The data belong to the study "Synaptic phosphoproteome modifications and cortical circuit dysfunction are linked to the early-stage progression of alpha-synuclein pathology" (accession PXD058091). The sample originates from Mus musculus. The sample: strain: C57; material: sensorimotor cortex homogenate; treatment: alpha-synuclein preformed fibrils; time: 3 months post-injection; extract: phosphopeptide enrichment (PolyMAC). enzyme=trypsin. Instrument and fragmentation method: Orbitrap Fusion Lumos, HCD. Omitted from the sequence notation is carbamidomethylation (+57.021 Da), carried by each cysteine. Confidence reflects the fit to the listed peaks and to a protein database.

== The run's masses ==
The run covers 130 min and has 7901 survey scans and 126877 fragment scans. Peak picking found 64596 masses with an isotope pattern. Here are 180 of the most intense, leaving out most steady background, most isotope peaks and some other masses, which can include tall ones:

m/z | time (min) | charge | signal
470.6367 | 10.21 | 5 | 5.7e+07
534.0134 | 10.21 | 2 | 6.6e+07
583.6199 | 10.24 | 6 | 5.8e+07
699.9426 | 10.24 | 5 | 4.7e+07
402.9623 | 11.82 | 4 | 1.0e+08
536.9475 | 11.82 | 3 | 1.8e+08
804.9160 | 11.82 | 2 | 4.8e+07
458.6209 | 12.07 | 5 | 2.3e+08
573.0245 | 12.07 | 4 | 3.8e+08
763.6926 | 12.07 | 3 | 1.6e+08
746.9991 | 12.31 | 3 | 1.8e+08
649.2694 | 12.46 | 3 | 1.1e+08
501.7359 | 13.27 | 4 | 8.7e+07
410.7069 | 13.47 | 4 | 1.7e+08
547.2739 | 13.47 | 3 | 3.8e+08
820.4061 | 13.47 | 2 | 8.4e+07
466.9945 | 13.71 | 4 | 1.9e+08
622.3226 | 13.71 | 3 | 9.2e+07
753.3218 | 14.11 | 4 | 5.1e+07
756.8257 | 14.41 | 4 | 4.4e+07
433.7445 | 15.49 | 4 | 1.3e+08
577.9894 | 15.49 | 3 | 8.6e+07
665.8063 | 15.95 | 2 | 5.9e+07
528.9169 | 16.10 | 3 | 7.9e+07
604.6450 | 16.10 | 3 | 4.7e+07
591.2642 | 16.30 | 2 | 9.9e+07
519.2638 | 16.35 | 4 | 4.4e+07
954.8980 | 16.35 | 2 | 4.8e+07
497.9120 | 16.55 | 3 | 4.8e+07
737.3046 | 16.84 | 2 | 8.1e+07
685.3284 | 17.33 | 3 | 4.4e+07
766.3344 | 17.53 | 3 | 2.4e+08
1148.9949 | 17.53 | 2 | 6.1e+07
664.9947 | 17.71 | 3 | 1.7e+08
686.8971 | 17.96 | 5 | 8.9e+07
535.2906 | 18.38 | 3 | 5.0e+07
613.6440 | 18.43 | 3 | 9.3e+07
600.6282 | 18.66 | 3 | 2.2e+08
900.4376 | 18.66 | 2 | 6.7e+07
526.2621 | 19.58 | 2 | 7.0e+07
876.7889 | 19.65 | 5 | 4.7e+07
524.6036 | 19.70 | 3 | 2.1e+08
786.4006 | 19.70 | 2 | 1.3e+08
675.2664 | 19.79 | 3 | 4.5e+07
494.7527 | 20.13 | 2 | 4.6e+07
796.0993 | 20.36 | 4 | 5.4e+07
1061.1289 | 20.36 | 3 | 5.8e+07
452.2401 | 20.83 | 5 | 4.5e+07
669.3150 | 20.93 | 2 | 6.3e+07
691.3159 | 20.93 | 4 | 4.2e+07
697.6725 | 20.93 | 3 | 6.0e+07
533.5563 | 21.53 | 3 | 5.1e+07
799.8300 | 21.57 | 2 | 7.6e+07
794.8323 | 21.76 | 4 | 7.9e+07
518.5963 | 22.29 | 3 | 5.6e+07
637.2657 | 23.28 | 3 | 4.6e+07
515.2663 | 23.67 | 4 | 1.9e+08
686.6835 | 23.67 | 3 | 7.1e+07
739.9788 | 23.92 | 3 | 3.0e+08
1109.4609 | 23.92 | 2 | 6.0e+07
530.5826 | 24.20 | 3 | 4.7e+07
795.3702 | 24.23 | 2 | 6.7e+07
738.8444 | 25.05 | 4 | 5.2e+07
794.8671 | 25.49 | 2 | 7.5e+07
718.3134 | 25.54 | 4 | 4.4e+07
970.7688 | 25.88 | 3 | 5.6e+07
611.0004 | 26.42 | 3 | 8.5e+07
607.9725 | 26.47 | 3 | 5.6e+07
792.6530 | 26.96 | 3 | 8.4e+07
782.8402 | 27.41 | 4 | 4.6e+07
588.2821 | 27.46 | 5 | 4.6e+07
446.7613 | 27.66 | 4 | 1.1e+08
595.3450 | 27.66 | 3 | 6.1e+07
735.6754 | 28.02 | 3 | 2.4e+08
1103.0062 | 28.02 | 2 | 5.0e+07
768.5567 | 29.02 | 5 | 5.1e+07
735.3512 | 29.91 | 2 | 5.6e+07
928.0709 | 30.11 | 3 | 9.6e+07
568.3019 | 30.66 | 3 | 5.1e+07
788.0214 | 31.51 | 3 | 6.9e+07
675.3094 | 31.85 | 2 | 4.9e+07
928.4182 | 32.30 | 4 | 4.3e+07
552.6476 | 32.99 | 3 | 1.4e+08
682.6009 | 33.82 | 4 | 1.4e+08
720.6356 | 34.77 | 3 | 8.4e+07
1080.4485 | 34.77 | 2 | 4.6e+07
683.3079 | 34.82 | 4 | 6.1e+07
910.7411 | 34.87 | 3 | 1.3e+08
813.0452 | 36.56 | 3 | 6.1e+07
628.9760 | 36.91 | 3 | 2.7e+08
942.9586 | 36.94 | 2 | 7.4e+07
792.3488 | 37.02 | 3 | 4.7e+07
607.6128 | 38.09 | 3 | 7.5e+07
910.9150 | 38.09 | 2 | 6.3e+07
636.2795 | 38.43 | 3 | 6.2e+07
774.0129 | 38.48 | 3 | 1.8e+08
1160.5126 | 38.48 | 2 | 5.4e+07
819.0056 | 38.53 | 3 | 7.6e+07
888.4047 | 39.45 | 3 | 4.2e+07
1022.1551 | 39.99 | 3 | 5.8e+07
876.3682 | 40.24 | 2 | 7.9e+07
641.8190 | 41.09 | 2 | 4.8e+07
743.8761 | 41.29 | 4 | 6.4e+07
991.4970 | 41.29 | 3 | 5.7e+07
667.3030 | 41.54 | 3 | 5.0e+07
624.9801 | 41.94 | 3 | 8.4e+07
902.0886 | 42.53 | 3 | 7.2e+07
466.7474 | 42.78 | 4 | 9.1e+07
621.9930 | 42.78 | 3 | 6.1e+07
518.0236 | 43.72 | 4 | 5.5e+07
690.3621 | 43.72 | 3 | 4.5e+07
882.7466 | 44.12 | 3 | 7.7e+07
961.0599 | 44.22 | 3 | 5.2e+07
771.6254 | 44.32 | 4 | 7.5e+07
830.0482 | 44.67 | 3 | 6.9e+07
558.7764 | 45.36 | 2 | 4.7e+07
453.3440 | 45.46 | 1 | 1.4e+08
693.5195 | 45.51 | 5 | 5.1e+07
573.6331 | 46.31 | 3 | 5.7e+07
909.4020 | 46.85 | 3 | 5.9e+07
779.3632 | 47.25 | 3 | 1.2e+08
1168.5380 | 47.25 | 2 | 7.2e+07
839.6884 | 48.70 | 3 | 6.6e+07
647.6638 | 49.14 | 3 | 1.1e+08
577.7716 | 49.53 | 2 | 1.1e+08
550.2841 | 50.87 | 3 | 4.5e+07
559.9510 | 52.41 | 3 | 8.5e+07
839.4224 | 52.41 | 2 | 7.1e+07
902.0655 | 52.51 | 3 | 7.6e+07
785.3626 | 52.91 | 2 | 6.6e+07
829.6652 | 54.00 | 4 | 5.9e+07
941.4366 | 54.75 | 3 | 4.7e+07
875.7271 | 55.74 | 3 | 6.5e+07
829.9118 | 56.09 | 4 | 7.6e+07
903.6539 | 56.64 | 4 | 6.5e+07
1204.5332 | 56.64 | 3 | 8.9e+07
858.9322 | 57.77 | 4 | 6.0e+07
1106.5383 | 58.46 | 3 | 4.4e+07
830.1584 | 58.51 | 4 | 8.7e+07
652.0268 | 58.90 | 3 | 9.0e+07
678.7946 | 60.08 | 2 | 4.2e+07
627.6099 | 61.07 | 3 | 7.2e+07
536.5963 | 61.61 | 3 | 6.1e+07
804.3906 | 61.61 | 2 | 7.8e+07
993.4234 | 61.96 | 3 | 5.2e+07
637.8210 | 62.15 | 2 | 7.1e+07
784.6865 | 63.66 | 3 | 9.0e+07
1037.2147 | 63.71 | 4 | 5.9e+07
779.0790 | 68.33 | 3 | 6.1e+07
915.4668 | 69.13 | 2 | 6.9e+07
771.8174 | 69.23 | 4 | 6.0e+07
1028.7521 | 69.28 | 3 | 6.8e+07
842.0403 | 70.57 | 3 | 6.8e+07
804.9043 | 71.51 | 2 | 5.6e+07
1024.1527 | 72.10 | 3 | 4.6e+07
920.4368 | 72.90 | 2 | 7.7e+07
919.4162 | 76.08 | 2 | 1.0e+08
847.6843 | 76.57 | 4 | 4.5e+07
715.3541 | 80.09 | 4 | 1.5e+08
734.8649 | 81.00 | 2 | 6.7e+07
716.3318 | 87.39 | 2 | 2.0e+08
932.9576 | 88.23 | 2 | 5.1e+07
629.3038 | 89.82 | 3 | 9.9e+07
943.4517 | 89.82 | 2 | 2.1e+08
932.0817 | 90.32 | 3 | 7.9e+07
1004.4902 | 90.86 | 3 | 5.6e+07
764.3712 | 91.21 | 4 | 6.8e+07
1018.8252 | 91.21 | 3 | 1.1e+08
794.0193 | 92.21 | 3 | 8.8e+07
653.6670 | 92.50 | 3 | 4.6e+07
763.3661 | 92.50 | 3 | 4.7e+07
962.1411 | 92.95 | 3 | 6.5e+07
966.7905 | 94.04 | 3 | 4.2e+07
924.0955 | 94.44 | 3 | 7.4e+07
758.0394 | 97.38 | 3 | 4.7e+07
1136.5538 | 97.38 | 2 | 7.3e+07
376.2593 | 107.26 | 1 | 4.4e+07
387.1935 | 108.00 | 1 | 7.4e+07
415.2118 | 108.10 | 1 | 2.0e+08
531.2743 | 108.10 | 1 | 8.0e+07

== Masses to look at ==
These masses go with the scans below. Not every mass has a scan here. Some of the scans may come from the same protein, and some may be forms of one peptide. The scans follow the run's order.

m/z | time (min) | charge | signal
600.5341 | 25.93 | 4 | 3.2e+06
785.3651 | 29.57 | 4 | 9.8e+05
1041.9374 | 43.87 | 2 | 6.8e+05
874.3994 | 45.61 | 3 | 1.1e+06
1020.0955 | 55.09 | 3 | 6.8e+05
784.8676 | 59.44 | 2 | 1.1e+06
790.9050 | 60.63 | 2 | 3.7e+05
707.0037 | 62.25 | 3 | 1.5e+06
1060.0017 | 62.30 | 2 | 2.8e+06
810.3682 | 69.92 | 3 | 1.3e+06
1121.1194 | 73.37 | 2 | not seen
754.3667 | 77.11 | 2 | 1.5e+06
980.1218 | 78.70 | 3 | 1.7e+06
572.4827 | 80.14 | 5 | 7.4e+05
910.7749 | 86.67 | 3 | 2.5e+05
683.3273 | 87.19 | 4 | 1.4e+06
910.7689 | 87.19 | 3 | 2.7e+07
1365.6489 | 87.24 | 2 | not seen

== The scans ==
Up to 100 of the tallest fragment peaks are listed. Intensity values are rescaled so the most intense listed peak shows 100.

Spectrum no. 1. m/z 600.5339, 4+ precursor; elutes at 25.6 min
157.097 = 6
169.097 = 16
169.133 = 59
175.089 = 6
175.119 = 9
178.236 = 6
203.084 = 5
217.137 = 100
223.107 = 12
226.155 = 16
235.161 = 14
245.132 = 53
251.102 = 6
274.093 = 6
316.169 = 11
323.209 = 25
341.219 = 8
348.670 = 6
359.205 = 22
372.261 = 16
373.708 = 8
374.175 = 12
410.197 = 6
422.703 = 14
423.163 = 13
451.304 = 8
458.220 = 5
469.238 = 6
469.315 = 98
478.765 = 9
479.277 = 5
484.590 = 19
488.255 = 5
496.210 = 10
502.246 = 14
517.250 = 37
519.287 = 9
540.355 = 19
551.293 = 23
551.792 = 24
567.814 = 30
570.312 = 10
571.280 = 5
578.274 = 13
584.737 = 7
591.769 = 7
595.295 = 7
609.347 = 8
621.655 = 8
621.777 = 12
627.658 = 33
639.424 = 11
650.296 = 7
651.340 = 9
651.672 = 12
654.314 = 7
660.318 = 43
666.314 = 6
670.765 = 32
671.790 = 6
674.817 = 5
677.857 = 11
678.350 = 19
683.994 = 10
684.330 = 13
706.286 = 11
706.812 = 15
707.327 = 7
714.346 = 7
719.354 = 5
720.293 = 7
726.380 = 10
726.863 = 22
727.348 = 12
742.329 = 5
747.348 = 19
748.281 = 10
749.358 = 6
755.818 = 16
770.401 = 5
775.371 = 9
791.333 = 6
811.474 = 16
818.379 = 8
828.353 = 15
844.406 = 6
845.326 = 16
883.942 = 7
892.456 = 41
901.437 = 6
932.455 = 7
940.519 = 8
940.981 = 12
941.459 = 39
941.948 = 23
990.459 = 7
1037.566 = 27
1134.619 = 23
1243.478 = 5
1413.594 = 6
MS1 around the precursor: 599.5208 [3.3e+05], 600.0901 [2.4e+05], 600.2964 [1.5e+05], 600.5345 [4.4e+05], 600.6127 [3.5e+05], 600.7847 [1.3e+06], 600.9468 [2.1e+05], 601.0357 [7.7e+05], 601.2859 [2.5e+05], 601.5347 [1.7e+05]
Peak annotations: none made
Possible peptides: unidentified

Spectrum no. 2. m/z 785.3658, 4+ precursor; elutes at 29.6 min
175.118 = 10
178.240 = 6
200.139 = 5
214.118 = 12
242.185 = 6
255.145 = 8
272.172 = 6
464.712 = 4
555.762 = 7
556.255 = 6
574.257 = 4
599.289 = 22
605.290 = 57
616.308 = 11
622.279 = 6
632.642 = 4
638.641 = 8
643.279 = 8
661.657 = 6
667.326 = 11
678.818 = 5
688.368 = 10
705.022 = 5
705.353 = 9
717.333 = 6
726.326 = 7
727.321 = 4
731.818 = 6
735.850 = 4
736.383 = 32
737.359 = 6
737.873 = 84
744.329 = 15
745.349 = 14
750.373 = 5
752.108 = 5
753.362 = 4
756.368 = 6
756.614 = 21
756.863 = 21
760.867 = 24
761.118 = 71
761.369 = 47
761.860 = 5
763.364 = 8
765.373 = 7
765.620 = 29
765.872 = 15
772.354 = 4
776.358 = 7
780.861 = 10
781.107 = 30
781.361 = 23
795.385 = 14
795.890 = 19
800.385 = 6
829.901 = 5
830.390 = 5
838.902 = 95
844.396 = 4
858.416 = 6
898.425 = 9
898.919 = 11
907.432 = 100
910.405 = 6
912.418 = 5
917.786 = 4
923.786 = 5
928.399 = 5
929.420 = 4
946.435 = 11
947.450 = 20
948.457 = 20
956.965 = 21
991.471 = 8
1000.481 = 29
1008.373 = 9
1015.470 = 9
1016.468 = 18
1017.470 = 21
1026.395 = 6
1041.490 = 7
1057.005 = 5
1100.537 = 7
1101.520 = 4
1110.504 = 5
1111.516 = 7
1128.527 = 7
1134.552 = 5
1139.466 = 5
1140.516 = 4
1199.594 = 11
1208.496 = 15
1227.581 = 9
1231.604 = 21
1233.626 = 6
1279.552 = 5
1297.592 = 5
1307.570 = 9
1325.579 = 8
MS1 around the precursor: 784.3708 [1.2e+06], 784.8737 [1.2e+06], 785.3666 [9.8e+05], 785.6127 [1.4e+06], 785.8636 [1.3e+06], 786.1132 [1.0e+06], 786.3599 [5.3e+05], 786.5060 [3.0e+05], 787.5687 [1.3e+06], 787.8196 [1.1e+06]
Peak annotations: 175.118 -> y1 +R; 272.172 -> y2 +P; 1134.552 -> y10; 1231.604 -> y11 +P; 616.308 -> y11²⁺; 737.873 -> y13²⁺ +SR; 795.385 -> y14²⁺ +D; 838.902 -> y15²⁺ +S; 907.432 -> y16²⁺ +H; 605.290 -> y16³⁺; 956.965 -> y17²⁺ +V; 1000.481 -> y18²⁺ +S; 667.326 -> y18³⁺; 705.022 -> y19³⁺ +L; 1100.537 -> y20²⁺ +S; 1199.594 -> y22²⁺ +TP; 574.257 -> b6; 1026.395 -> b10; 1139.466 -> b11 +L; 1325.579 -> b13 +SV; 731.818 -> b14²⁺ +H; 255.145 -> y2-NH3; 829.901 -> y15-H2O²⁺; 830.390 -> y15-NH3²⁺; 898.425 -> y16-H2O²⁺; 898.919 -> y16-NH3²⁺; 948.457 -> y17-NH3²⁺; 991.471 -> y18-H2O²⁺; 643.279 -> b7-H3PO4; 744.329 -> b8-H3PO4; 1008.373 -> b10-H2O; 464.712 -> b10-H3PO4²⁺; 1041.490 -> b11-H3PO4; 1128.527 -> b12-H3PO4; 1208.496 -> b12-H2O; 1307.570 -> b13-H2O; 760.867 -> p-H3PO4⁴⁺; 780.861 -> p-H2O⁴⁺; 781.107 -> p-NH3⁴⁺; 705.353 -> y19³⁺+i; 761.118 -> p-H3PO4⁴⁺+i; 761.369 -> p-H3PO4⁴⁺+2i; 781.361 -> p-NH3⁴⁺+i; 795.890 -> y14²⁺+i
Possible peptides:
1. GSESGRS(ph)TPSLSVHSDSRPPSSTYQQAPR (confidence 45%)
2. GSESGRST(ph)PSLSVHSDSRPPSSTYQQAPR (confidence 30%)
3. GS(ph)ESGRSTPSLSVHSDSRPPSSTYQQAPR (confidence 10%)
4. GSES(ph)GRSTPSLSVHSDSRPPSSTYQQAPR (confidence 10%)
The peaks do not settle the modification site.
Protein: Actin-binding LIM protein 2 (Ablim2, Q8BL65)

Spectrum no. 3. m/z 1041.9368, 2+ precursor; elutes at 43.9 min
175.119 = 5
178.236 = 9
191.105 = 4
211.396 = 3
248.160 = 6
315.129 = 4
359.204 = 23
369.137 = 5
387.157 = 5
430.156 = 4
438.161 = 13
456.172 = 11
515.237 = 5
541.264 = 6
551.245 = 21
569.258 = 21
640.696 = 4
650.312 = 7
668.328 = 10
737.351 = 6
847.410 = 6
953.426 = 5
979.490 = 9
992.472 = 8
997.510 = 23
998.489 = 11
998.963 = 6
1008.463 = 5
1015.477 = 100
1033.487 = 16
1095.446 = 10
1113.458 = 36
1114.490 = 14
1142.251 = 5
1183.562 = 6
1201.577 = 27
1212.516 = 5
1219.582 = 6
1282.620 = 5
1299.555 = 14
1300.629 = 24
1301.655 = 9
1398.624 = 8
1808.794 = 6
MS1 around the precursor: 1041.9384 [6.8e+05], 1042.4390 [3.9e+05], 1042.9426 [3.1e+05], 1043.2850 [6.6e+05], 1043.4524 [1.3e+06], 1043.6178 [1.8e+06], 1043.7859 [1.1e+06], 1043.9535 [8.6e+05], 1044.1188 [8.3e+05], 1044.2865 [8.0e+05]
Peak annotations: 175.119 -> y1 +R; 359.204 -> y3 +PS; 1113.458 -> y11; 1212.516 -> y12 +V; 1299.555 -> y13 +S; 1398.624 -> y14 +V; 1015.477 -> y11-H3PO4; 1095.446 -> y11-H2O; 1201.577 -> y13-H3PO4
Possible peptides:
1. TS(ph)SESIVSVPASSTSGS(ph)PSR (confidence 20%)
2. TSS(ph)ESIVSVPASSTSGS(ph)PSR (confidence 20%)
3. T(ph)SSESIVSVPASSTSGS(ph)PSR (confidence 10%)
4. TSSES(ph)IVSVPASSTSGS(ph)PSR (confidence 10%)
The peaks do not settle the modification site.
Protein: Actin-binding LIM protein 2 (Ablim2, Q8BL65), if the peptide is right

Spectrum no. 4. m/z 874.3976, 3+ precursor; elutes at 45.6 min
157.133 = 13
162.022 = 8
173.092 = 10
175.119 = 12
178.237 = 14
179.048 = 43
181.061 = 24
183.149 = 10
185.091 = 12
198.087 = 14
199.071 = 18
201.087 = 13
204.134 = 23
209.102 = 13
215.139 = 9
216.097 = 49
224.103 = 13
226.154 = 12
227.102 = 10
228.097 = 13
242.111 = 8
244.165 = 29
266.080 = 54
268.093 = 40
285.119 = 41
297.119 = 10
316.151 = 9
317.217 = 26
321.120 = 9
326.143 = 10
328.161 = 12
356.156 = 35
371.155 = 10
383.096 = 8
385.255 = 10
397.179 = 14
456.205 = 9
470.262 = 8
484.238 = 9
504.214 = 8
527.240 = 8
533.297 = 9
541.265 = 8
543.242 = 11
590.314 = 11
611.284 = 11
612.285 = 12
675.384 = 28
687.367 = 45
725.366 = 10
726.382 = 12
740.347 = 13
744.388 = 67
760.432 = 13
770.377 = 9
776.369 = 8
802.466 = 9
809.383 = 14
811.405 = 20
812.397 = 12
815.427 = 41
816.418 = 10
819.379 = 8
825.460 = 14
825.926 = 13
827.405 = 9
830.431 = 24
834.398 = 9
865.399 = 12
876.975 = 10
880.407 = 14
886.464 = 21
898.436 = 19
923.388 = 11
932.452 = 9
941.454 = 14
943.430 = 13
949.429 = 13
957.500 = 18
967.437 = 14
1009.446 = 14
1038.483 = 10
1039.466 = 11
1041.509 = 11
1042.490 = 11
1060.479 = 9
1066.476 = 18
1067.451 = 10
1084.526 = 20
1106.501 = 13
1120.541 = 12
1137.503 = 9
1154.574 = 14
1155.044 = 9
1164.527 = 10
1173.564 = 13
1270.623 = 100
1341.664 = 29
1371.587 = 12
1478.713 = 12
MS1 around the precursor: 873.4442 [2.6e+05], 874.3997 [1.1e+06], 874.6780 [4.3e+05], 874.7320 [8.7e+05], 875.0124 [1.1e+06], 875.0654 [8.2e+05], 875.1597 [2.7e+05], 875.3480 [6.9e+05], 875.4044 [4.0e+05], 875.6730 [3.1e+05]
Peak annotations: 204.134 -> y2 +GK; 317.217 -> y3 +L; 533.297 -> y5 +SE; 590.314 -> y6 +G; 687.367 -> y7 +P; 744.388 -> y8 +G; 815.427 -> y9 +A; 886.464 -> y10 +A; 957.500 -> y11 +A; 1173.564 -> y13 +SE; 1270.623 -> y14 +P; 1341.664 -> y15 +A; 1478.713 -> y16 +H; 1084.526 -> y23²⁺; 216.097 -> b2 +SQ; 383.096 -> b3 +S(ph); 726.382 -> y8-H2O; 198.087 -> b2-H2O; 199.071 -> b2-NH3; 285.119 -> b3-H3PO4; 356.156 -> b4-H3PO4; 819.379 -> b17-H3PO4²⁺; 967.437 -> b21-H3PO4²⁺; 1039.466 -> b23-H3PO4²⁺; 173.092 -> internal EA-CO; 185.091 -> internal PS; 201.087 -> internal EA; 209.102 -> internal HA; 224.103 -> internal PGS-H2O; 242.111 -> internal PGS; 316.151 -> internal SID; 326.143 -> internal STH; 371.155 -> internal PGSE; 456.205 -> internal PSEAA; 484.238 -> internal PGSEL; 541.265 -> internal PGSELG
Possible peptides:
1. SQS(ph)ASSIDVSTHAPSEAAAGPGSELGK (confidence 90%)
Protein: Phosphatidylinositide phosphatase SAC2 (Inpp5f, Q8CDA1)

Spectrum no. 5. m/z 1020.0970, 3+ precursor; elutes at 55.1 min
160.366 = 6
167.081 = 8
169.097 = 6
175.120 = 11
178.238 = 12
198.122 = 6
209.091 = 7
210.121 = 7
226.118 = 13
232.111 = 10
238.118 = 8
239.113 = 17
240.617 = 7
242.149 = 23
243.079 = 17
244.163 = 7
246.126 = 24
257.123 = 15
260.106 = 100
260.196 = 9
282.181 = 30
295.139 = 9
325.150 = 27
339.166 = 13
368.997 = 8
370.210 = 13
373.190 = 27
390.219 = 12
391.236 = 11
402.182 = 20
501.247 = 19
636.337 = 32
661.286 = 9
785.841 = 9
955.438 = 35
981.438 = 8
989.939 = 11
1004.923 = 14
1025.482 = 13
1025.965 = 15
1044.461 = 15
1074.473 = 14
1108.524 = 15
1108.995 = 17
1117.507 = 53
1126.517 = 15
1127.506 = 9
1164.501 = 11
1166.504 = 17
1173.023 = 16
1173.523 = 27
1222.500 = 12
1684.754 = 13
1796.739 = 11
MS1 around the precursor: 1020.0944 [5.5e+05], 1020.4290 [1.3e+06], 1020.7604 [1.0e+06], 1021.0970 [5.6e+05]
Peak annotations: 260.196 -> y2 +LK; 391.236 -> y3 +M; 636.337 -> y6 +TGS; 260.106 -> b2 +VC; 373.190 -> b3 +L; 501.247 -> b4 +Q; 1684.754 -> y17-H3PO4; 955.438 -> y19-H3PO4²⁺; 1166.504 -> y23-H3PO4²⁺; 232.111 -> a2; 370.210 -> internal LQQ; 402.182 -> internal CLQ
Possible peptides:
1. VCLQQPSAS(ph)PQGGSSFES(ph)RGSDTGSMLK (confidence 20%)
2. VCLQQPSAS(ph)PQGGSSFESRGS(ph)DTGSMLK (confidence 20%)
3. VCLQQPSAS(ph)PQGGSS(ph)FESRGSDTGSMLK (confidence 15%)
4. VCLQQPSAS(ph)PQGGS(ph)SFESRGSDTGSMLK (confidence 10%)
The peaks do not settle the modification site.
Protein: Ribosomal protein S6 kinase delta-1 (Rps6kc1, Q8BLK9), if the peptide is right

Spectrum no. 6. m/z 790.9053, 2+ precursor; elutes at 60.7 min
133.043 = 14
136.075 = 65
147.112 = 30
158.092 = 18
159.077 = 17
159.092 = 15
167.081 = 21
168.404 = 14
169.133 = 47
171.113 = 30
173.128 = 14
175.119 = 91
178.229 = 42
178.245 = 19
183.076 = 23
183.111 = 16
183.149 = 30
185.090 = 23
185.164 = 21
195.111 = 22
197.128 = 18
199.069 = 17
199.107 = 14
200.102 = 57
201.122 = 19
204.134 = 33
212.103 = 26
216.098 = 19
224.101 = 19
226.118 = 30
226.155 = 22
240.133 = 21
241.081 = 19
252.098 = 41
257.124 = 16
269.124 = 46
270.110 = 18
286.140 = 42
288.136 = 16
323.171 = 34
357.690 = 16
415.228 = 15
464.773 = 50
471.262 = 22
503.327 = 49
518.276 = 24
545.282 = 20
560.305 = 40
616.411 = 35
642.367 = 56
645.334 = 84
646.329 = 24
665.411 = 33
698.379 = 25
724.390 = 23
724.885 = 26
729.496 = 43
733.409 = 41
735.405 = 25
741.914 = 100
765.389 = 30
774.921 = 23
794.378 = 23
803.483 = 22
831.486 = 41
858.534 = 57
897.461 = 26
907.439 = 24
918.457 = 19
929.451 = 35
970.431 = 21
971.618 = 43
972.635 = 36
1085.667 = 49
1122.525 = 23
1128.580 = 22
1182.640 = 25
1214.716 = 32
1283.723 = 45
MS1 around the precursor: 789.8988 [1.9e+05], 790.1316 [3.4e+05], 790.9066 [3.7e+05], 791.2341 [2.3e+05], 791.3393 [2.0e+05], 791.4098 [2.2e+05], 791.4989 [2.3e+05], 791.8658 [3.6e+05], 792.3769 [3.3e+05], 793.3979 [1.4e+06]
Peak annotations: 175.119 -> y1 +R; 503.327 -> y4 +SLK; 616.411 -> y5 +L; 729.496 -> y6 +L; 858.534 -> y7 +E; 971.618 -> y8 +L; 1085.667 -> y9 +N; 1214.716 -> y10 +E; 200.102 -> b2 +AQ; 158.092 -> y1-NH3; 1283.723 -> y11-H3PO4; 642.367 -> y11-H3PO4²⁺; 183.076 -> b2-NH3; 269.124 -> b3-H3PO4; 741.914 -> p-H3PO4²⁺
Possible peptides:
1. AQS(ph)ENLELLSLKR (confidence 99%)
Protein: Hyccin (Hycc1, Q6P9N1)

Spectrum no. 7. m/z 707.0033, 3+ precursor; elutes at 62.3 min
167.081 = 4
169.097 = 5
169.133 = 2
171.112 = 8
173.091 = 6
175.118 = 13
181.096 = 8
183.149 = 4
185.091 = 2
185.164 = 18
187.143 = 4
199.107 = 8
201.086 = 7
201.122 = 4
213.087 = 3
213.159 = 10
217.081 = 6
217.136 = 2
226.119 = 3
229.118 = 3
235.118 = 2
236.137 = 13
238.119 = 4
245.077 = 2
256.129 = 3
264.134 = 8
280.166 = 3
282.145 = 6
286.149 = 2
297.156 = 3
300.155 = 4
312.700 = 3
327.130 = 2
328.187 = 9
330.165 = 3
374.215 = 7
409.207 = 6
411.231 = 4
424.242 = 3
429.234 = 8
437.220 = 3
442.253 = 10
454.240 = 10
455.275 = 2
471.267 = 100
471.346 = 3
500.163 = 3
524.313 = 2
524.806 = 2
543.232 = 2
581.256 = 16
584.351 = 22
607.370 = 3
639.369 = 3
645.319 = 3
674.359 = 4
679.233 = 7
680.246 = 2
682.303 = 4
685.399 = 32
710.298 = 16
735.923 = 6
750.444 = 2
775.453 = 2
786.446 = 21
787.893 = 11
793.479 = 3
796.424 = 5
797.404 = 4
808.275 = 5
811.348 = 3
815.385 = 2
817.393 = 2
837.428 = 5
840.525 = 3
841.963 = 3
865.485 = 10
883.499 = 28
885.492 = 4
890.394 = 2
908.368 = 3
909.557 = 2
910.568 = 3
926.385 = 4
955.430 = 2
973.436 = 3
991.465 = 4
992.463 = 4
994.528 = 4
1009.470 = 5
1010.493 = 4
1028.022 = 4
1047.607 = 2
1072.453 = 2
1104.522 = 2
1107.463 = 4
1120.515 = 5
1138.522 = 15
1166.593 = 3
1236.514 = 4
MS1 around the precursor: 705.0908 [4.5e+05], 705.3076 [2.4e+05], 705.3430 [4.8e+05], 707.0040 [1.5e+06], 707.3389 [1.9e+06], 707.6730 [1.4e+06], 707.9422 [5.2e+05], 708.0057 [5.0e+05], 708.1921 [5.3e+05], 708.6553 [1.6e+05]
Peak annotations: 175.118 -> y1 +R; 374.215 -> y3 +AQ; 471.267 -> y4 +P; 236.137 -> y4²⁺; 584.351 -> y5 +L; 685.399 -> y6 +T; 786.446 -> y7 +T; 883.499 -> y8 +P; 442.253 -> y8²⁺; 213.159 -> b2 +VL; 328.187 -> b3 +D; 429.234 -> b4 +T; 639.369 -> b6 +PL; 1107.463 -> b10; 1236.514 -> b11 +E; 286.149 -> y2-NH3; 454.240 -> y4-NH3; 865.485 -> y8-H2O; 994.528 -> y9-H2O; 837.428 -> b8-H3PO4; 1138.522 -> b11-H3PO4; 185.164 -> a2; 169.097 -> internal PA; 171.112 -> internal TP-CO; 181.096 -> internal TP-H2O; 199.107 -> internal TP; 201.122 -> internal LD-CO; 217.081 -> internal DT; 229.118 -> internal LD; 245.077 -> internal DE; 282.145 -> internal PTT-H2O; 297.156 -> internal PAQ; 300.155 -> internal PTT; 330.165 -> internal LDT; 679.233 -> internal PLS(ph)EGD
Possible peptides:
1. VLDTPLS(ph)EGDEPTTLPAQR (confidence 98%)
Protein: Spectrin beta chain (Sptb, Q3UGX2)

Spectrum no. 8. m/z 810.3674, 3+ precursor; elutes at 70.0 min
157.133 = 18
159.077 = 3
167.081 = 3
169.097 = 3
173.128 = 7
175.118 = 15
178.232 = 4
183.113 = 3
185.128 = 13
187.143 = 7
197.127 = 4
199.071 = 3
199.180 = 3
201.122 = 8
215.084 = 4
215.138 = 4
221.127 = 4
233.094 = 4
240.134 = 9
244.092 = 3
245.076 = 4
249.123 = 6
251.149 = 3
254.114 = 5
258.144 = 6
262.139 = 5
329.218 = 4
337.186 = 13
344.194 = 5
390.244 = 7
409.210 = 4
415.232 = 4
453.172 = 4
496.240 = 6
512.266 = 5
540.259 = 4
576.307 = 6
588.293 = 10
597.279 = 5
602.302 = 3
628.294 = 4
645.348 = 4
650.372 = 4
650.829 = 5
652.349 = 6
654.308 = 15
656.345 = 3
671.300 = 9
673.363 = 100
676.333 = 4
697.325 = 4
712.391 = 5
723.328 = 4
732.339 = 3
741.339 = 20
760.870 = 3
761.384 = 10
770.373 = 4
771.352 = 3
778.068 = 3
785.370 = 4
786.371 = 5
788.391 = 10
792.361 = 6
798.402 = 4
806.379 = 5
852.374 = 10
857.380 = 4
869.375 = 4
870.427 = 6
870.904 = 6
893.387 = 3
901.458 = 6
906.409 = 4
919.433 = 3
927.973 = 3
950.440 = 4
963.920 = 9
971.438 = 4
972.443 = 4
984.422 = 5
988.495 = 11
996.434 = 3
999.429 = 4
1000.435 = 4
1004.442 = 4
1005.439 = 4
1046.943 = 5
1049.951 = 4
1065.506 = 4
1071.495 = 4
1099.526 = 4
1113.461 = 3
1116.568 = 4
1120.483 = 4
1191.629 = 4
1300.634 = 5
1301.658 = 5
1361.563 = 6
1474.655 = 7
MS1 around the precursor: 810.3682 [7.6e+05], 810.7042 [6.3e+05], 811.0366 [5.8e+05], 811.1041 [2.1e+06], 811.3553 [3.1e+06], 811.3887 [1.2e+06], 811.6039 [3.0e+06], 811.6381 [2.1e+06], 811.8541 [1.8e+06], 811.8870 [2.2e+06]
Peak annotations: 175.118 -> y1 +R; 390.244 -> y3 +SK; 576.307 -> y5 +GE; 673.363 -> y6 +P; 337.186 -> y6²⁺; 788.391 -> y7 +D; 901.458 -> y8 +L; 988.495 -> y9 +S; 1116.568 -> y10 +Q; 602.302 -> y11²⁺ +S; 1300.634 -> y12 +P; 650.829 -> y12²⁺; 185.128 -> b2 +AL; 656.345 -> y6-NH3; 770.373 -> y7-H2O; 771.352 -> y7-NH3; 1099.526 -> y10-NH3; 893.387 -> y17-H3PO4²⁺; 415.232 -> b4-H2O; 157.133 -> a2; 628.294 -> internal PSQSLD
Possible peptides:
1. ALFTLEDGDS(ph)PSQSLDPGESKR (confidence 90%)
2. ALFT(ph)LEDGDSPSQSLDPGESKR (confidence 5%)
The peaks do not settle the modification site.
Protein: Ribosomal protein S6 kinase delta-1 (Rps6kc1, Q8BLK9)
Apparently also in the isolation window: MTVAHMWFDNQIHEADTTEDQSGTSFDK, charge 4, m/z 811.10; its peaks: 233.094 -> b2; 262.139 -> y2; 409.210 -> y3; 496.240 -> y4; 540.259 -> b5; 654.308 -> y6; 671.300 -> b6; 741.339 -> y7; 857.380 -> b7; 984.422 -> y9; 1004.442 -> b8; 1113.461 -> y10; 1361.563 -> b11; 1474.655 -> b12

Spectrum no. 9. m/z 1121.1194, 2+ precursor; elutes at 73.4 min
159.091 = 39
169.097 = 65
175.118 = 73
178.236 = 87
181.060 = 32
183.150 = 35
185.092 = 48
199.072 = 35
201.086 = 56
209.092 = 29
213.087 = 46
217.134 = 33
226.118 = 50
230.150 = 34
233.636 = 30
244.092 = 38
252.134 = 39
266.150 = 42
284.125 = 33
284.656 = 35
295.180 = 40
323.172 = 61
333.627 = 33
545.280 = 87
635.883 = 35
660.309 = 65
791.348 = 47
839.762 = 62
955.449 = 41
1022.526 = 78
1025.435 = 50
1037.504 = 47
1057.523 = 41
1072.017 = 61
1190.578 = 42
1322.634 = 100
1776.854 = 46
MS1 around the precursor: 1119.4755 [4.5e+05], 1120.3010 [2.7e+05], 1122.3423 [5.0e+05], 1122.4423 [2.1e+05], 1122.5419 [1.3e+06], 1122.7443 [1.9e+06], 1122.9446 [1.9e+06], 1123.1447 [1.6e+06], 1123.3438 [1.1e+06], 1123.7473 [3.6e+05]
Peak annotations: none made
Possible peptides: not identified

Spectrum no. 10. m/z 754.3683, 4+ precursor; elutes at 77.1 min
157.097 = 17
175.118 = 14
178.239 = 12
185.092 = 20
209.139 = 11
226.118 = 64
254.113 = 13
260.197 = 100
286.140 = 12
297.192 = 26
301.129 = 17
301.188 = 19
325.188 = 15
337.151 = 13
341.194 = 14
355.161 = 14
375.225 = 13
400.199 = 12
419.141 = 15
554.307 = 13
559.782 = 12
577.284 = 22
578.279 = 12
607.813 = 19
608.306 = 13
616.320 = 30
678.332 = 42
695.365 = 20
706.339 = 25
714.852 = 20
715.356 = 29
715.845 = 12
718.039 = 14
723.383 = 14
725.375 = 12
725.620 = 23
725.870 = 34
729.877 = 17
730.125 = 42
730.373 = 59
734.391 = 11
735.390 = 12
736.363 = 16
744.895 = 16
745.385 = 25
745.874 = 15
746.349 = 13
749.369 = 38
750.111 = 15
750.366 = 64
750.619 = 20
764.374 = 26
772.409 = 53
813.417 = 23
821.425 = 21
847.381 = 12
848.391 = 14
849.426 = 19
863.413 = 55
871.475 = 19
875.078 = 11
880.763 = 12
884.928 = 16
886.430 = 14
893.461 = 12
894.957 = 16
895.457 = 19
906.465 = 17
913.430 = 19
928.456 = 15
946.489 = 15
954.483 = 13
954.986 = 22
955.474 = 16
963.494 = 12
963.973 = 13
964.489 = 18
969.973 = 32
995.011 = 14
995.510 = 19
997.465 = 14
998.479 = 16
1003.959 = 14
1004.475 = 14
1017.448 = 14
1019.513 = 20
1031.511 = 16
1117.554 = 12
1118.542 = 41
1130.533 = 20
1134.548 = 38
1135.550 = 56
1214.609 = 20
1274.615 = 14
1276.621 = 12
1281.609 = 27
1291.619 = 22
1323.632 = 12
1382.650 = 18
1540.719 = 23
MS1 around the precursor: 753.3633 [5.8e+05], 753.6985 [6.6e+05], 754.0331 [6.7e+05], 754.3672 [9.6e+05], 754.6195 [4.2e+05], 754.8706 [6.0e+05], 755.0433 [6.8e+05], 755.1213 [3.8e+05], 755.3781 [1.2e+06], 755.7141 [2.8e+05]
Peak annotations: 260.197 -> y2 +IK; 375.225 -> y3 +D; 577.284 -> y5 +SD; 678.332 -> y6 +T; 749.369 -> y7 +A; 863.413 -> y8 +N; 1276.621 -> y12; 695.365 -> y13²⁺ +L; 744.895 -> y14²⁺ +V; 813.417 -> y15²⁺ +H; 894.957 -> y16²⁺ +Y; 995.011 -> y18²⁺ +SL; 880.763 -> b24³⁺; 554.307 -> b5-H3PO4; 400.199 -> b8-H3PO4²⁺; 928.456 -> b9-H3PO4; 1291.619 -> b12-H3PO4; 714.852 -> b13-H3PO4²⁺; 764.374 -> b14-H3PO4²⁺; 849.426 -> b16-H3PO4²⁺; 963.494 -> b18-H3PO4²⁺; 1003.959 -> b18-NH3²⁺; 729.877 -> p-H3PO4⁴⁺; 750.111 -> p-NH3⁴⁺; 286.140 -> internal GLD; 419.141 -> internal TSDD; 715.356 -> b13-H3PO4²⁺+i; 730.125 -> p-H3PO4⁴⁺+i; 730.373 -> p-H3PO4⁴⁺+2i; 895.457 -> y16²⁺+i; 995.510 -> y18²⁺+i
Possible peptides:
1. QRS(ph)LSTSGESLYHVLGLDKNATSDDIK (confidence 40%)
2. QRSLS(ph)TSGESLYHVLGLDKNATSDDIK (confidence 35%)
3. QRSLSTS(ph)GESLYHVLGLDKNATSDDIK (confidence 15%)
4. QRSLST(ph)SGESLYHVLGLDKNATSDDIK (confidence 10%)
The peaks do not settle the modification site.
Protein: DnaJ homolog subfamily C member 5 (Dnajc5, P60904)
Apparently also in the isolation window: GPAVGIDLGTTYSCVGVFQHGK, charge 3, m/z 755.04; its peaks: 226.118 -> b3; 325.188 -> b4; 341.194 -> y3; 616.320 -> y5; 772.409 -> y7; 871.475 -> y8; 1031.511 -> y9; 1118.542 -> y10; 1281.609 -> y11; 1382.650 -> y12; 1540.719 -> y14

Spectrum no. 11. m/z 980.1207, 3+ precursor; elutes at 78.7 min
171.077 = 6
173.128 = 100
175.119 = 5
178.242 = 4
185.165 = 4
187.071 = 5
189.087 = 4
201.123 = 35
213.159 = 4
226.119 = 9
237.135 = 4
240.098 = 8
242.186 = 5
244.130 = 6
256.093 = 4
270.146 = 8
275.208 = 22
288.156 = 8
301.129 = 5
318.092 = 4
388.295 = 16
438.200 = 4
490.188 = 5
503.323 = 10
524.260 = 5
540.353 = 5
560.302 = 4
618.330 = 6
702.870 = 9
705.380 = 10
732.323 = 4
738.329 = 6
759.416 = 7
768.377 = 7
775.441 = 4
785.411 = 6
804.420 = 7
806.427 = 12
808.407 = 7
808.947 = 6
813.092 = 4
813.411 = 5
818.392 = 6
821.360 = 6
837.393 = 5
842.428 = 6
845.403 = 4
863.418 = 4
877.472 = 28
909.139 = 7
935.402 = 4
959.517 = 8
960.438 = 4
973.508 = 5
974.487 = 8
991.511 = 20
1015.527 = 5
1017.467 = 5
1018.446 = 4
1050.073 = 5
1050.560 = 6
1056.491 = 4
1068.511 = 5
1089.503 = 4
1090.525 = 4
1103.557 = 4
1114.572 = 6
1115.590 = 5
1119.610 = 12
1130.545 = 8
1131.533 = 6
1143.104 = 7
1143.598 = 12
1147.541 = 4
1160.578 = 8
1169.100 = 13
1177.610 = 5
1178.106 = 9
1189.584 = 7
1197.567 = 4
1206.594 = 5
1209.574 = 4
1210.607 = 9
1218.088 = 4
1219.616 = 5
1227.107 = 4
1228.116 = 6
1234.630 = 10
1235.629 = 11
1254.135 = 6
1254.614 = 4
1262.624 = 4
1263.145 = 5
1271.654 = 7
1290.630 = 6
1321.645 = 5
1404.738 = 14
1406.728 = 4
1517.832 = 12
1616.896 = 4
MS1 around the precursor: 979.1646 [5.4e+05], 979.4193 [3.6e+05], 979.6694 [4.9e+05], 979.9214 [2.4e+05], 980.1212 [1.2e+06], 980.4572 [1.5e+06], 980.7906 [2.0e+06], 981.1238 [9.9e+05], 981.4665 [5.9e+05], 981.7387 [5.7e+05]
Peak annotations: 275.208 -> y2 +KK; 388.295 -> y3 +I; 503.323 -> y4 +D; 705.380 -> y6 +SD; 806.427 -> y7 +T; 877.472 -> y8 +A; 991.511 -> y9 +N; 1119.610 -> y10 +K; 560.302 -> y10²⁺; 1234.630 -> y11 +D; 1404.738 -> y13 +GL; 702.870 -> y13²⁺; 1517.832 -> y14 +L; 759.416 -> y14²⁺; 1616.896 -> y15 +V; 808.947 -> y15²⁺; 201.123 -> b2 +SL; 288.156 -> b3 +S; 973.508 -> y9-H2O; 974.487 -> y9-NH3; 1050.073 -> y19-H3PO4²⁺; 1090.525 -> y19-NH3²⁺; 1114.572 -> y20-H3PO4²⁺; 1143.104 -> y21-H3PO4²⁺; 270.146 -> b3-H2O; 1068.511 -> b20-H3PO4²⁺; 173.128 -> a2; 171.077 -> internal ST-H2O; 185.165 -> internal VL-CO; 187.071 -> internal GE; 189.087 -> internal ST; 213.159 -> internal VL; 237.135 -> internal HV; 242.186 -> internal IK; 244.130 -> internal DK; 301.129 -> internal YH; 318.092 -> internal SDD; 1143.598 -> y21-H3PO4²⁺+i; 1235.629 -> y11+i
Possible peptides:
1. SLSTS(ph)GES(ph)LYHVLGLDKNATSDDIKK (confidence 55%)
2. SLST(ph)SGES(ph)LYHVLGLDKNATSDDIKK (confidence 30%)
3. SLS(ph)TSGES(ph)LYHVLGLDKNATSDDIKK (confidence 10%)
The peaks do not settle the modification site.
Protein: DnaJ homolog subfamily C member 5 (Dnajc5, P60904)

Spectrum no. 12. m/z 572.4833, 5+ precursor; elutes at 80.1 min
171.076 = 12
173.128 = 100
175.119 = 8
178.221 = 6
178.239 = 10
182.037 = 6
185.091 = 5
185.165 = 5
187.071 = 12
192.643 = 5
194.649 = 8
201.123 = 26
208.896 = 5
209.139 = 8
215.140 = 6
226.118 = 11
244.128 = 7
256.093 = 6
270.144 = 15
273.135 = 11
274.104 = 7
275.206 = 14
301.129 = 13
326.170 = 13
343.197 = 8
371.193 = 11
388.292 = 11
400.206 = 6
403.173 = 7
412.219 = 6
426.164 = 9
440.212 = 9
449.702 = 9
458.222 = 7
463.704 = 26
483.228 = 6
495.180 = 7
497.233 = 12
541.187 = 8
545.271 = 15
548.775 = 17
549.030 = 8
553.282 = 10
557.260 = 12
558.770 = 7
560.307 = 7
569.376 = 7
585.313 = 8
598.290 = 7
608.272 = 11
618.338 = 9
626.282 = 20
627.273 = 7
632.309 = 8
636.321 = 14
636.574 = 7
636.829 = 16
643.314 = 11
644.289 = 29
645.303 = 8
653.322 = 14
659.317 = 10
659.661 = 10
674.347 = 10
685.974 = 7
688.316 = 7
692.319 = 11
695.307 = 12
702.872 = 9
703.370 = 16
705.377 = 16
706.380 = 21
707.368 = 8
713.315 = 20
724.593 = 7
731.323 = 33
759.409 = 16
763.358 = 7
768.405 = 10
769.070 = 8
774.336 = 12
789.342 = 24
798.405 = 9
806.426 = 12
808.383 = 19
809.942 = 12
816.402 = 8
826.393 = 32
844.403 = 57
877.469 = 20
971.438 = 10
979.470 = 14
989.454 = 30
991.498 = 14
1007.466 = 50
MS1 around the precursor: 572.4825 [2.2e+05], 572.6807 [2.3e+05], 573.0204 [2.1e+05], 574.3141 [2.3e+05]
Peak annotations: 275.206 -> y2 +KK; 388.292 -> y3 +I; 194.649 -> y3²⁺; 618.338 -> y5 +DD; 705.377 -> y6 +S; 806.426 -> y7 +T; 877.469 -> y8 +A; 991.498 -> y9 +N; 560.307 -> y10²⁺ +K; 412.219 -> y11³⁺ +D; 674.347 -> y12²⁺ +L; 702.872 -> y13²⁺ +G; 759.409 -> y14²⁺ +L; 585.313 -> y16³⁺ +HV; 706.380 -> y19³⁺ +SLY; 768.405 -> y21³⁺ +GE; 201.123 -> b2 +SL; 270.144 -> b3-H3PO4; 371.193 -> b4-H3PO4; 458.222 -> b5-H3PO4; 644.289 -> b7-H3PO4; 731.323 -> b8-H3PO4; 844.403 -> b9-H3PO4; 1007.466 -> b10-H3PO4; 707.368 -> b14-H3PO4²⁺; 173.128 -> a2; 187.071 -> internal GE; 244.128 -> internal DK; 256.093 -> internal SGE-H2O; 273.135 -> internal YH-CO; 274.104 -> internal SGE; 301.129 -> internal YH
Possible peptides:
1. SLS(ph)TSGESLYHVLGLDKNATSDDIKK (confidence 35%)
2. SLSTSGES(ph)LYHVLGLDKNATSDDIKK (confidence 30%)
3. SLSTS(ph)GESLYHVLGLDKNATSDDIKK (confidence 15%)
4. SLST(ph)SGESLYHVLGLDKNATSDDIKK (confidence 10%)
The peaks do not settle the modification site.
Protein: DnaJ homolog subfamily C member 5 (Dnajc5, P60904)

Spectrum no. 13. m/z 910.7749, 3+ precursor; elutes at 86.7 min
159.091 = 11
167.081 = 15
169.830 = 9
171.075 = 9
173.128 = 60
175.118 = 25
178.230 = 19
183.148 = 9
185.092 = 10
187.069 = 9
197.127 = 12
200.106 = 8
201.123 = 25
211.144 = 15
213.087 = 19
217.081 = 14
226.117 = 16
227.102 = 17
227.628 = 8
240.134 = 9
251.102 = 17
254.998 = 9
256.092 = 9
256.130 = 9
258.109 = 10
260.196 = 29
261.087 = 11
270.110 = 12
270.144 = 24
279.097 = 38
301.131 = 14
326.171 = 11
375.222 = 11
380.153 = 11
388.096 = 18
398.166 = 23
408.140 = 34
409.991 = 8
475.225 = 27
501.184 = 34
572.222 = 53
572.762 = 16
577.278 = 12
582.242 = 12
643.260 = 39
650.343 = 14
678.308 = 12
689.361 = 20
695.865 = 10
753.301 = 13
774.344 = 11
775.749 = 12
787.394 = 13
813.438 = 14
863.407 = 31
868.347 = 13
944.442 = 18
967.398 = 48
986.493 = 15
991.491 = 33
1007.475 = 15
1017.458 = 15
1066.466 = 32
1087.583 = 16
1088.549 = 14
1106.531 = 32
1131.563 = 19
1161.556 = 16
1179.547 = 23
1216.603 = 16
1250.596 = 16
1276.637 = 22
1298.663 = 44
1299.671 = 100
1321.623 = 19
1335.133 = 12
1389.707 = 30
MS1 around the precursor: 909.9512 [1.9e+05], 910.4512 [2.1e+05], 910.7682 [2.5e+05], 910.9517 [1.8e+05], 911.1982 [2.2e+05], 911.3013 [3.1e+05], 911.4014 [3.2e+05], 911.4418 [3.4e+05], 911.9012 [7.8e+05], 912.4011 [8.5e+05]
Peak annotations: 260.196 -> y2 +IK; 375.222 -> y3 +D; 577.278 -> y5 +SD; 863.407 -> y8 +NAT; 991.491 -> y9 +K; 1106.531 -> y10 +D; 1276.637 -> y12 +GL; 1389.707 -> y13 +L; 813.438 -> y15²⁺ +HV; 1131.563 -> y21²⁺; 201.123 -> b2 +SL; 986.493 -> y18-NH3²⁺; 1216.603 -> y23-H3PO4²⁺; 270.144 -> b3-H3PO4; 1007.475 -> b10-H3PO4; 572.762 -> b11-H3PO4²⁺; 173.128 -> a2
Possible peptides:
1. SLS(ph)TSGESLYHVLGLDKNATSDDIK (confidence 55%)
2. SLST(ph)SGESLYHVLGLDKNATSDDIK (confidence 20%)
3. SLSTS(ph)GESLYHVLGLDKNATSDDIK (confidence 5%)
The peaks do not settle the modification site.
Protein: DnaJ homolog subfamily C member 5 (Dnajc5, P60904)

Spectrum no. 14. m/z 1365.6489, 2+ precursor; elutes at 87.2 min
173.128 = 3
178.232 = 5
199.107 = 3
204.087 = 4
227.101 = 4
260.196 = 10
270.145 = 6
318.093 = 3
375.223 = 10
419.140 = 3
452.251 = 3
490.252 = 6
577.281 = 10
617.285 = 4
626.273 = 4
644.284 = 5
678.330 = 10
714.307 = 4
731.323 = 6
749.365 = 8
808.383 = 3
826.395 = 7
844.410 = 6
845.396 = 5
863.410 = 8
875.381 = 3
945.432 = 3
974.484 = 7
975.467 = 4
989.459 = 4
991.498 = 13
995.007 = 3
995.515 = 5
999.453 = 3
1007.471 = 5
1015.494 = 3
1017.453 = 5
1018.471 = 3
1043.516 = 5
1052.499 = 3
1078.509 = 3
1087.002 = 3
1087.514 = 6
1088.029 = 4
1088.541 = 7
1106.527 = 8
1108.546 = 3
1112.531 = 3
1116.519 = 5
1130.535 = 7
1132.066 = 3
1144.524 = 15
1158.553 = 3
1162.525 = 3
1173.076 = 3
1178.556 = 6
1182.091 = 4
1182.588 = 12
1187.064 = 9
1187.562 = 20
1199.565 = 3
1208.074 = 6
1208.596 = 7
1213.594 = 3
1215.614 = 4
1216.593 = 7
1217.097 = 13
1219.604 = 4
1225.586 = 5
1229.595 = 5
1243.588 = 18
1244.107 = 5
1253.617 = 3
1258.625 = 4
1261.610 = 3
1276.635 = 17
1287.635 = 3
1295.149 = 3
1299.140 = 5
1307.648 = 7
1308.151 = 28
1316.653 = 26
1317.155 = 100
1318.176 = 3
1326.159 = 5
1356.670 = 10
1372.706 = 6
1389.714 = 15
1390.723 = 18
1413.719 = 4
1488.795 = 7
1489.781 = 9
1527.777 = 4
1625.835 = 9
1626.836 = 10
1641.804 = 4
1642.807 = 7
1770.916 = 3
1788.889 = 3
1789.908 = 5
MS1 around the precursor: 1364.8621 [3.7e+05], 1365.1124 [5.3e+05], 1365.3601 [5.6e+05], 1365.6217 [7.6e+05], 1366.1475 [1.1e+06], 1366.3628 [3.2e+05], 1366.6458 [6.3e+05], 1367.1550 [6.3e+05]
Peak annotations: 260.196 -> y2 +IK; 375.223 -> y3 +D; 490.252 -> y4 +D; 577.281 -> y5 +S; 678.330 -> y6 +T; 749.365 -> y7 +A; 863.410 -> y8 +N; 991.498 -> y9 +K; 1106.527 -> y10 +D; 1219.604 -> y11 +L; 1276.635 -> y12 +G; 1389.714 -> y13 +L; 1488.795 -> y14 +V; 1625.835 -> y15 +H; 1788.889 -> y16 +Y; 995.007 -> y18²⁺ +SL; 1088.029 -> y20²⁺ +GE; 1182.091 -> y22²⁺ +TS; 1178.556 -> b22²⁺; 845.396 -> y8-H2O; 974.484 -> y9-NH3; 1088.541 -> y10-H2O; 1258.625 -> y12-H2O; 1372.706 -> y13-NH3; 1770.916 -> y16-H2O; 1173.076 -> y22-H2O²⁺; 1216.593 -> y23-H3PO4²⁺; 270.145 -> b3-H3PO4; 644.284 -> b7-H3PO4; 731.323 -> b8-H3PO4; 844.410 -> b9-H3PO4; 1007.471 -> b10-H3PO4; 1144.524 -> b11-H3PO4; 1243.588 -> b12-H3PO4; 1356.670 -> b13-H3PO4; 1413.719 -> b14-H3PO4; 1641.804 -> b16-H3PO4; 1018.471 -> b19-NH3²⁺; 1112.531 -> b21-NH3²⁺; 1187.064 -> b23-H3PO4²⁺; 173.128 -> a2; 1316.653 -> p-H3PO4²⁺; 318.093 -> internal SDD; 419.140 -> internal TSDD; 995.515 -> y18²⁺+i; 1187.562 -> b23-H3PO4²⁺+i; 1217.097 -> y23-H3PO4²⁺+i; 1390.723 -> y13+i; 1626.836 -> y15+i; 1642.807 -> b16-H3PO4+i
Possible peptides:
1. SLS(ph)TSGESLYHVLGLDKNATSDDIK (confidence 45%)
2. SLSTS(ph)GESLYHVLGLDKNATSDDIK (confidence 20%)
3. SLST(ph)SGESLYHVLGLDKNATSDDIK (confidence 15%)
4. S(ph)LSTSGESLYHVLGLDKNATSDDIK (confidence 10%)
The peaks do not settle the modification site.
Protein: DnaJ homolog subfamily C member 5 (Dnajc5, P60904)

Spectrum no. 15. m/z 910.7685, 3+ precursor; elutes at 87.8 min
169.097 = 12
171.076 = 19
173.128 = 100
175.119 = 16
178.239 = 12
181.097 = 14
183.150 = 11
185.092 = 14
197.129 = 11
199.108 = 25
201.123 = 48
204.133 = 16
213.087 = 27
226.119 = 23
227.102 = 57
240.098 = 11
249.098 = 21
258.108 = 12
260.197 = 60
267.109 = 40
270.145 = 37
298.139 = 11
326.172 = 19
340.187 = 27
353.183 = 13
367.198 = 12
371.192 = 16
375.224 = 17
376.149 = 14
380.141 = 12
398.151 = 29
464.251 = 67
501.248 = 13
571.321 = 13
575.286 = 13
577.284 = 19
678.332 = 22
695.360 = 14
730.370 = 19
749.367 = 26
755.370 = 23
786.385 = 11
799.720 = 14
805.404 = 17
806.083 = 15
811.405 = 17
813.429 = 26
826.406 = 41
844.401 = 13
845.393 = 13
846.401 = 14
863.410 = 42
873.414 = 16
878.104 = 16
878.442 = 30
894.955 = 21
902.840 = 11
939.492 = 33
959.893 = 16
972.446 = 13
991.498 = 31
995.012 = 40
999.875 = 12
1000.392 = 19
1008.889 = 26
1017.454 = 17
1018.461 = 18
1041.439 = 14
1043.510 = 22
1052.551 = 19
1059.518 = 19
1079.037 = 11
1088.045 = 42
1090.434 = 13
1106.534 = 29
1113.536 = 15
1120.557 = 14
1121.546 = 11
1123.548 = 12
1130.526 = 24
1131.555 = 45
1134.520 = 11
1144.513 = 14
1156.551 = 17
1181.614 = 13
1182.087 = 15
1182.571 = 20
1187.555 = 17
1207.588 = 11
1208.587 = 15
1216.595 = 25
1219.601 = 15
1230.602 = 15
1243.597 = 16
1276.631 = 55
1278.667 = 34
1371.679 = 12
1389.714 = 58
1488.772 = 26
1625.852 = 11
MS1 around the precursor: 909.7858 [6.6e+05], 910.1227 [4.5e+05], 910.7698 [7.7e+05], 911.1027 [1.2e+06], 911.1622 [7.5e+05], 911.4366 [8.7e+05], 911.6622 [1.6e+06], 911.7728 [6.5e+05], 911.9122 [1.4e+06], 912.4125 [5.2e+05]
Peak annotations: 260.197 -> y2 +IK; 375.224 -> y3 +D; 577.284 -> y5 +SD; 678.332 -> y6 +T; 749.367 -> y7 +A; 863.410 -> y8 +N; 991.498 -> y9 +K; 1106.534 -> y10 +D; 1219.601 -> y11 +L; 1276.631 -> y12 +G; 1389.714 -> y13 +L; 695.360 -> y13²⁺; 1488.772 -> y14 +V; 1625.852 -> y15 +H; 813.429 -> y15²⁺; 894.955 -> y16²⁺ +Y; 995.012 -> y18²⁺ +SL; 1088.045 -> y20²⁺ +GE; 1131.555 -> y21²⁺ +S; 1182.087 -> y22²⁺ +T; 201.123 -> b2 +SL; 845.393 -> y8-H2O; 1079.037 -> y20-H2O²⁺; 1216.595 -> y23-H3PO4²⁺; 270.145 -> b3-H3PO4; 371.192 -> b4-H3PO4; 844.401 -> b9-H3PO4; 1144.513 -> b11-H3PO4; 1243.597 -> b12-H3PO4; 1018.461 -> b19-NH3²⁺; 173.128 -> a2; 878.104 -> p-H3PO4³⁺; 501.248 -> internal SLYH; 846.401 -> y8-H2O+i; 878.442 -> p-H3PO4³⁺+i
Possible peptides:
1. SLS(ph)TSGESLYHVLGLDKNATSDDIK (confidence 95%)
Protein: DnaJ homolog subfamily C member 5 (Dnajc5, P60904)

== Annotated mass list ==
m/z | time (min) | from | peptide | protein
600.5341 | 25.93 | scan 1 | unlabelled | -
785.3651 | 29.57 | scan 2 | GSESGRS(ph)TPSLSVHSDSRPPSSTYQQAPR (site uncertain) | Ablim2
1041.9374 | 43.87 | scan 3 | TS(ph)SESIVSVPASSTSGS(ph)PSR (only a guess) | Ablim2, if the peptide is right
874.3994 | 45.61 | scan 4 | SQS(ph)ASSIDVSTHAPSEAAAGPGSELGK | Inpp5f
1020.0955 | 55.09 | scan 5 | VCLQQPSAS(ph)PQGGSSFES(ph)RGSDTGSMLK (only a guess) | Rps6kc1, if the peptide is right
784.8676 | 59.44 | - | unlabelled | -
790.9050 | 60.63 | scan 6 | AQS(ph)ENLELLSLKR | Hycc1
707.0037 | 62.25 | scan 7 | VLDTPLS(ph)EGDEPTTLPAQR | Sptb
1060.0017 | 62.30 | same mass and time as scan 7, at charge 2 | VLDTPLS(ph)EGDEPTTLPAQR | Sptb
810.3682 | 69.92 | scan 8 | ALFTLEDGDS(ph)PSQSLDPGESKR (site uncertain) | Rps6kc1
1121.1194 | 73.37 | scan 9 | unlabelled | -
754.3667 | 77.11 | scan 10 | QRS(ph)LSTSGESLYHVLGLDKNATSDDIK (site uncertain) | Dnajc5
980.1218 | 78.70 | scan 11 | SLSTS(ph)GES(ph)LYHVLGLDKNATSDDIKK (site uncertain) | Dnajc5
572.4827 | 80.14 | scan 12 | SLS(ph)TSGESLYHVLGLDKNATSDDIKK (site uncertain) | Dnajc5
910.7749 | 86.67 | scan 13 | SLS(ph)TSGESLYHVLGLDKNATSDDIK (site uncertain) | Dnajc5
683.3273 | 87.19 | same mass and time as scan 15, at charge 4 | SLS(ph)TSGESLYHVLGLDKNATSDDIK | Dnajc5
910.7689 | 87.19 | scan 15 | SLS(ph)TSGESLYHVLGLDKNATSDDIK | Dnajc5
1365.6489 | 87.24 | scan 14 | SLS(ph)TSGESLYHVLGLDKNATSDDIK (site uncertain) | Dnajc5

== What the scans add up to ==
- Scans 10, 11, 12, 13, 14 and 15: 3 peptides of DnaJ homolog subfamily C member 5 (Dnajc5, P60904). These scans cover residues 6-33 of its 198 residues.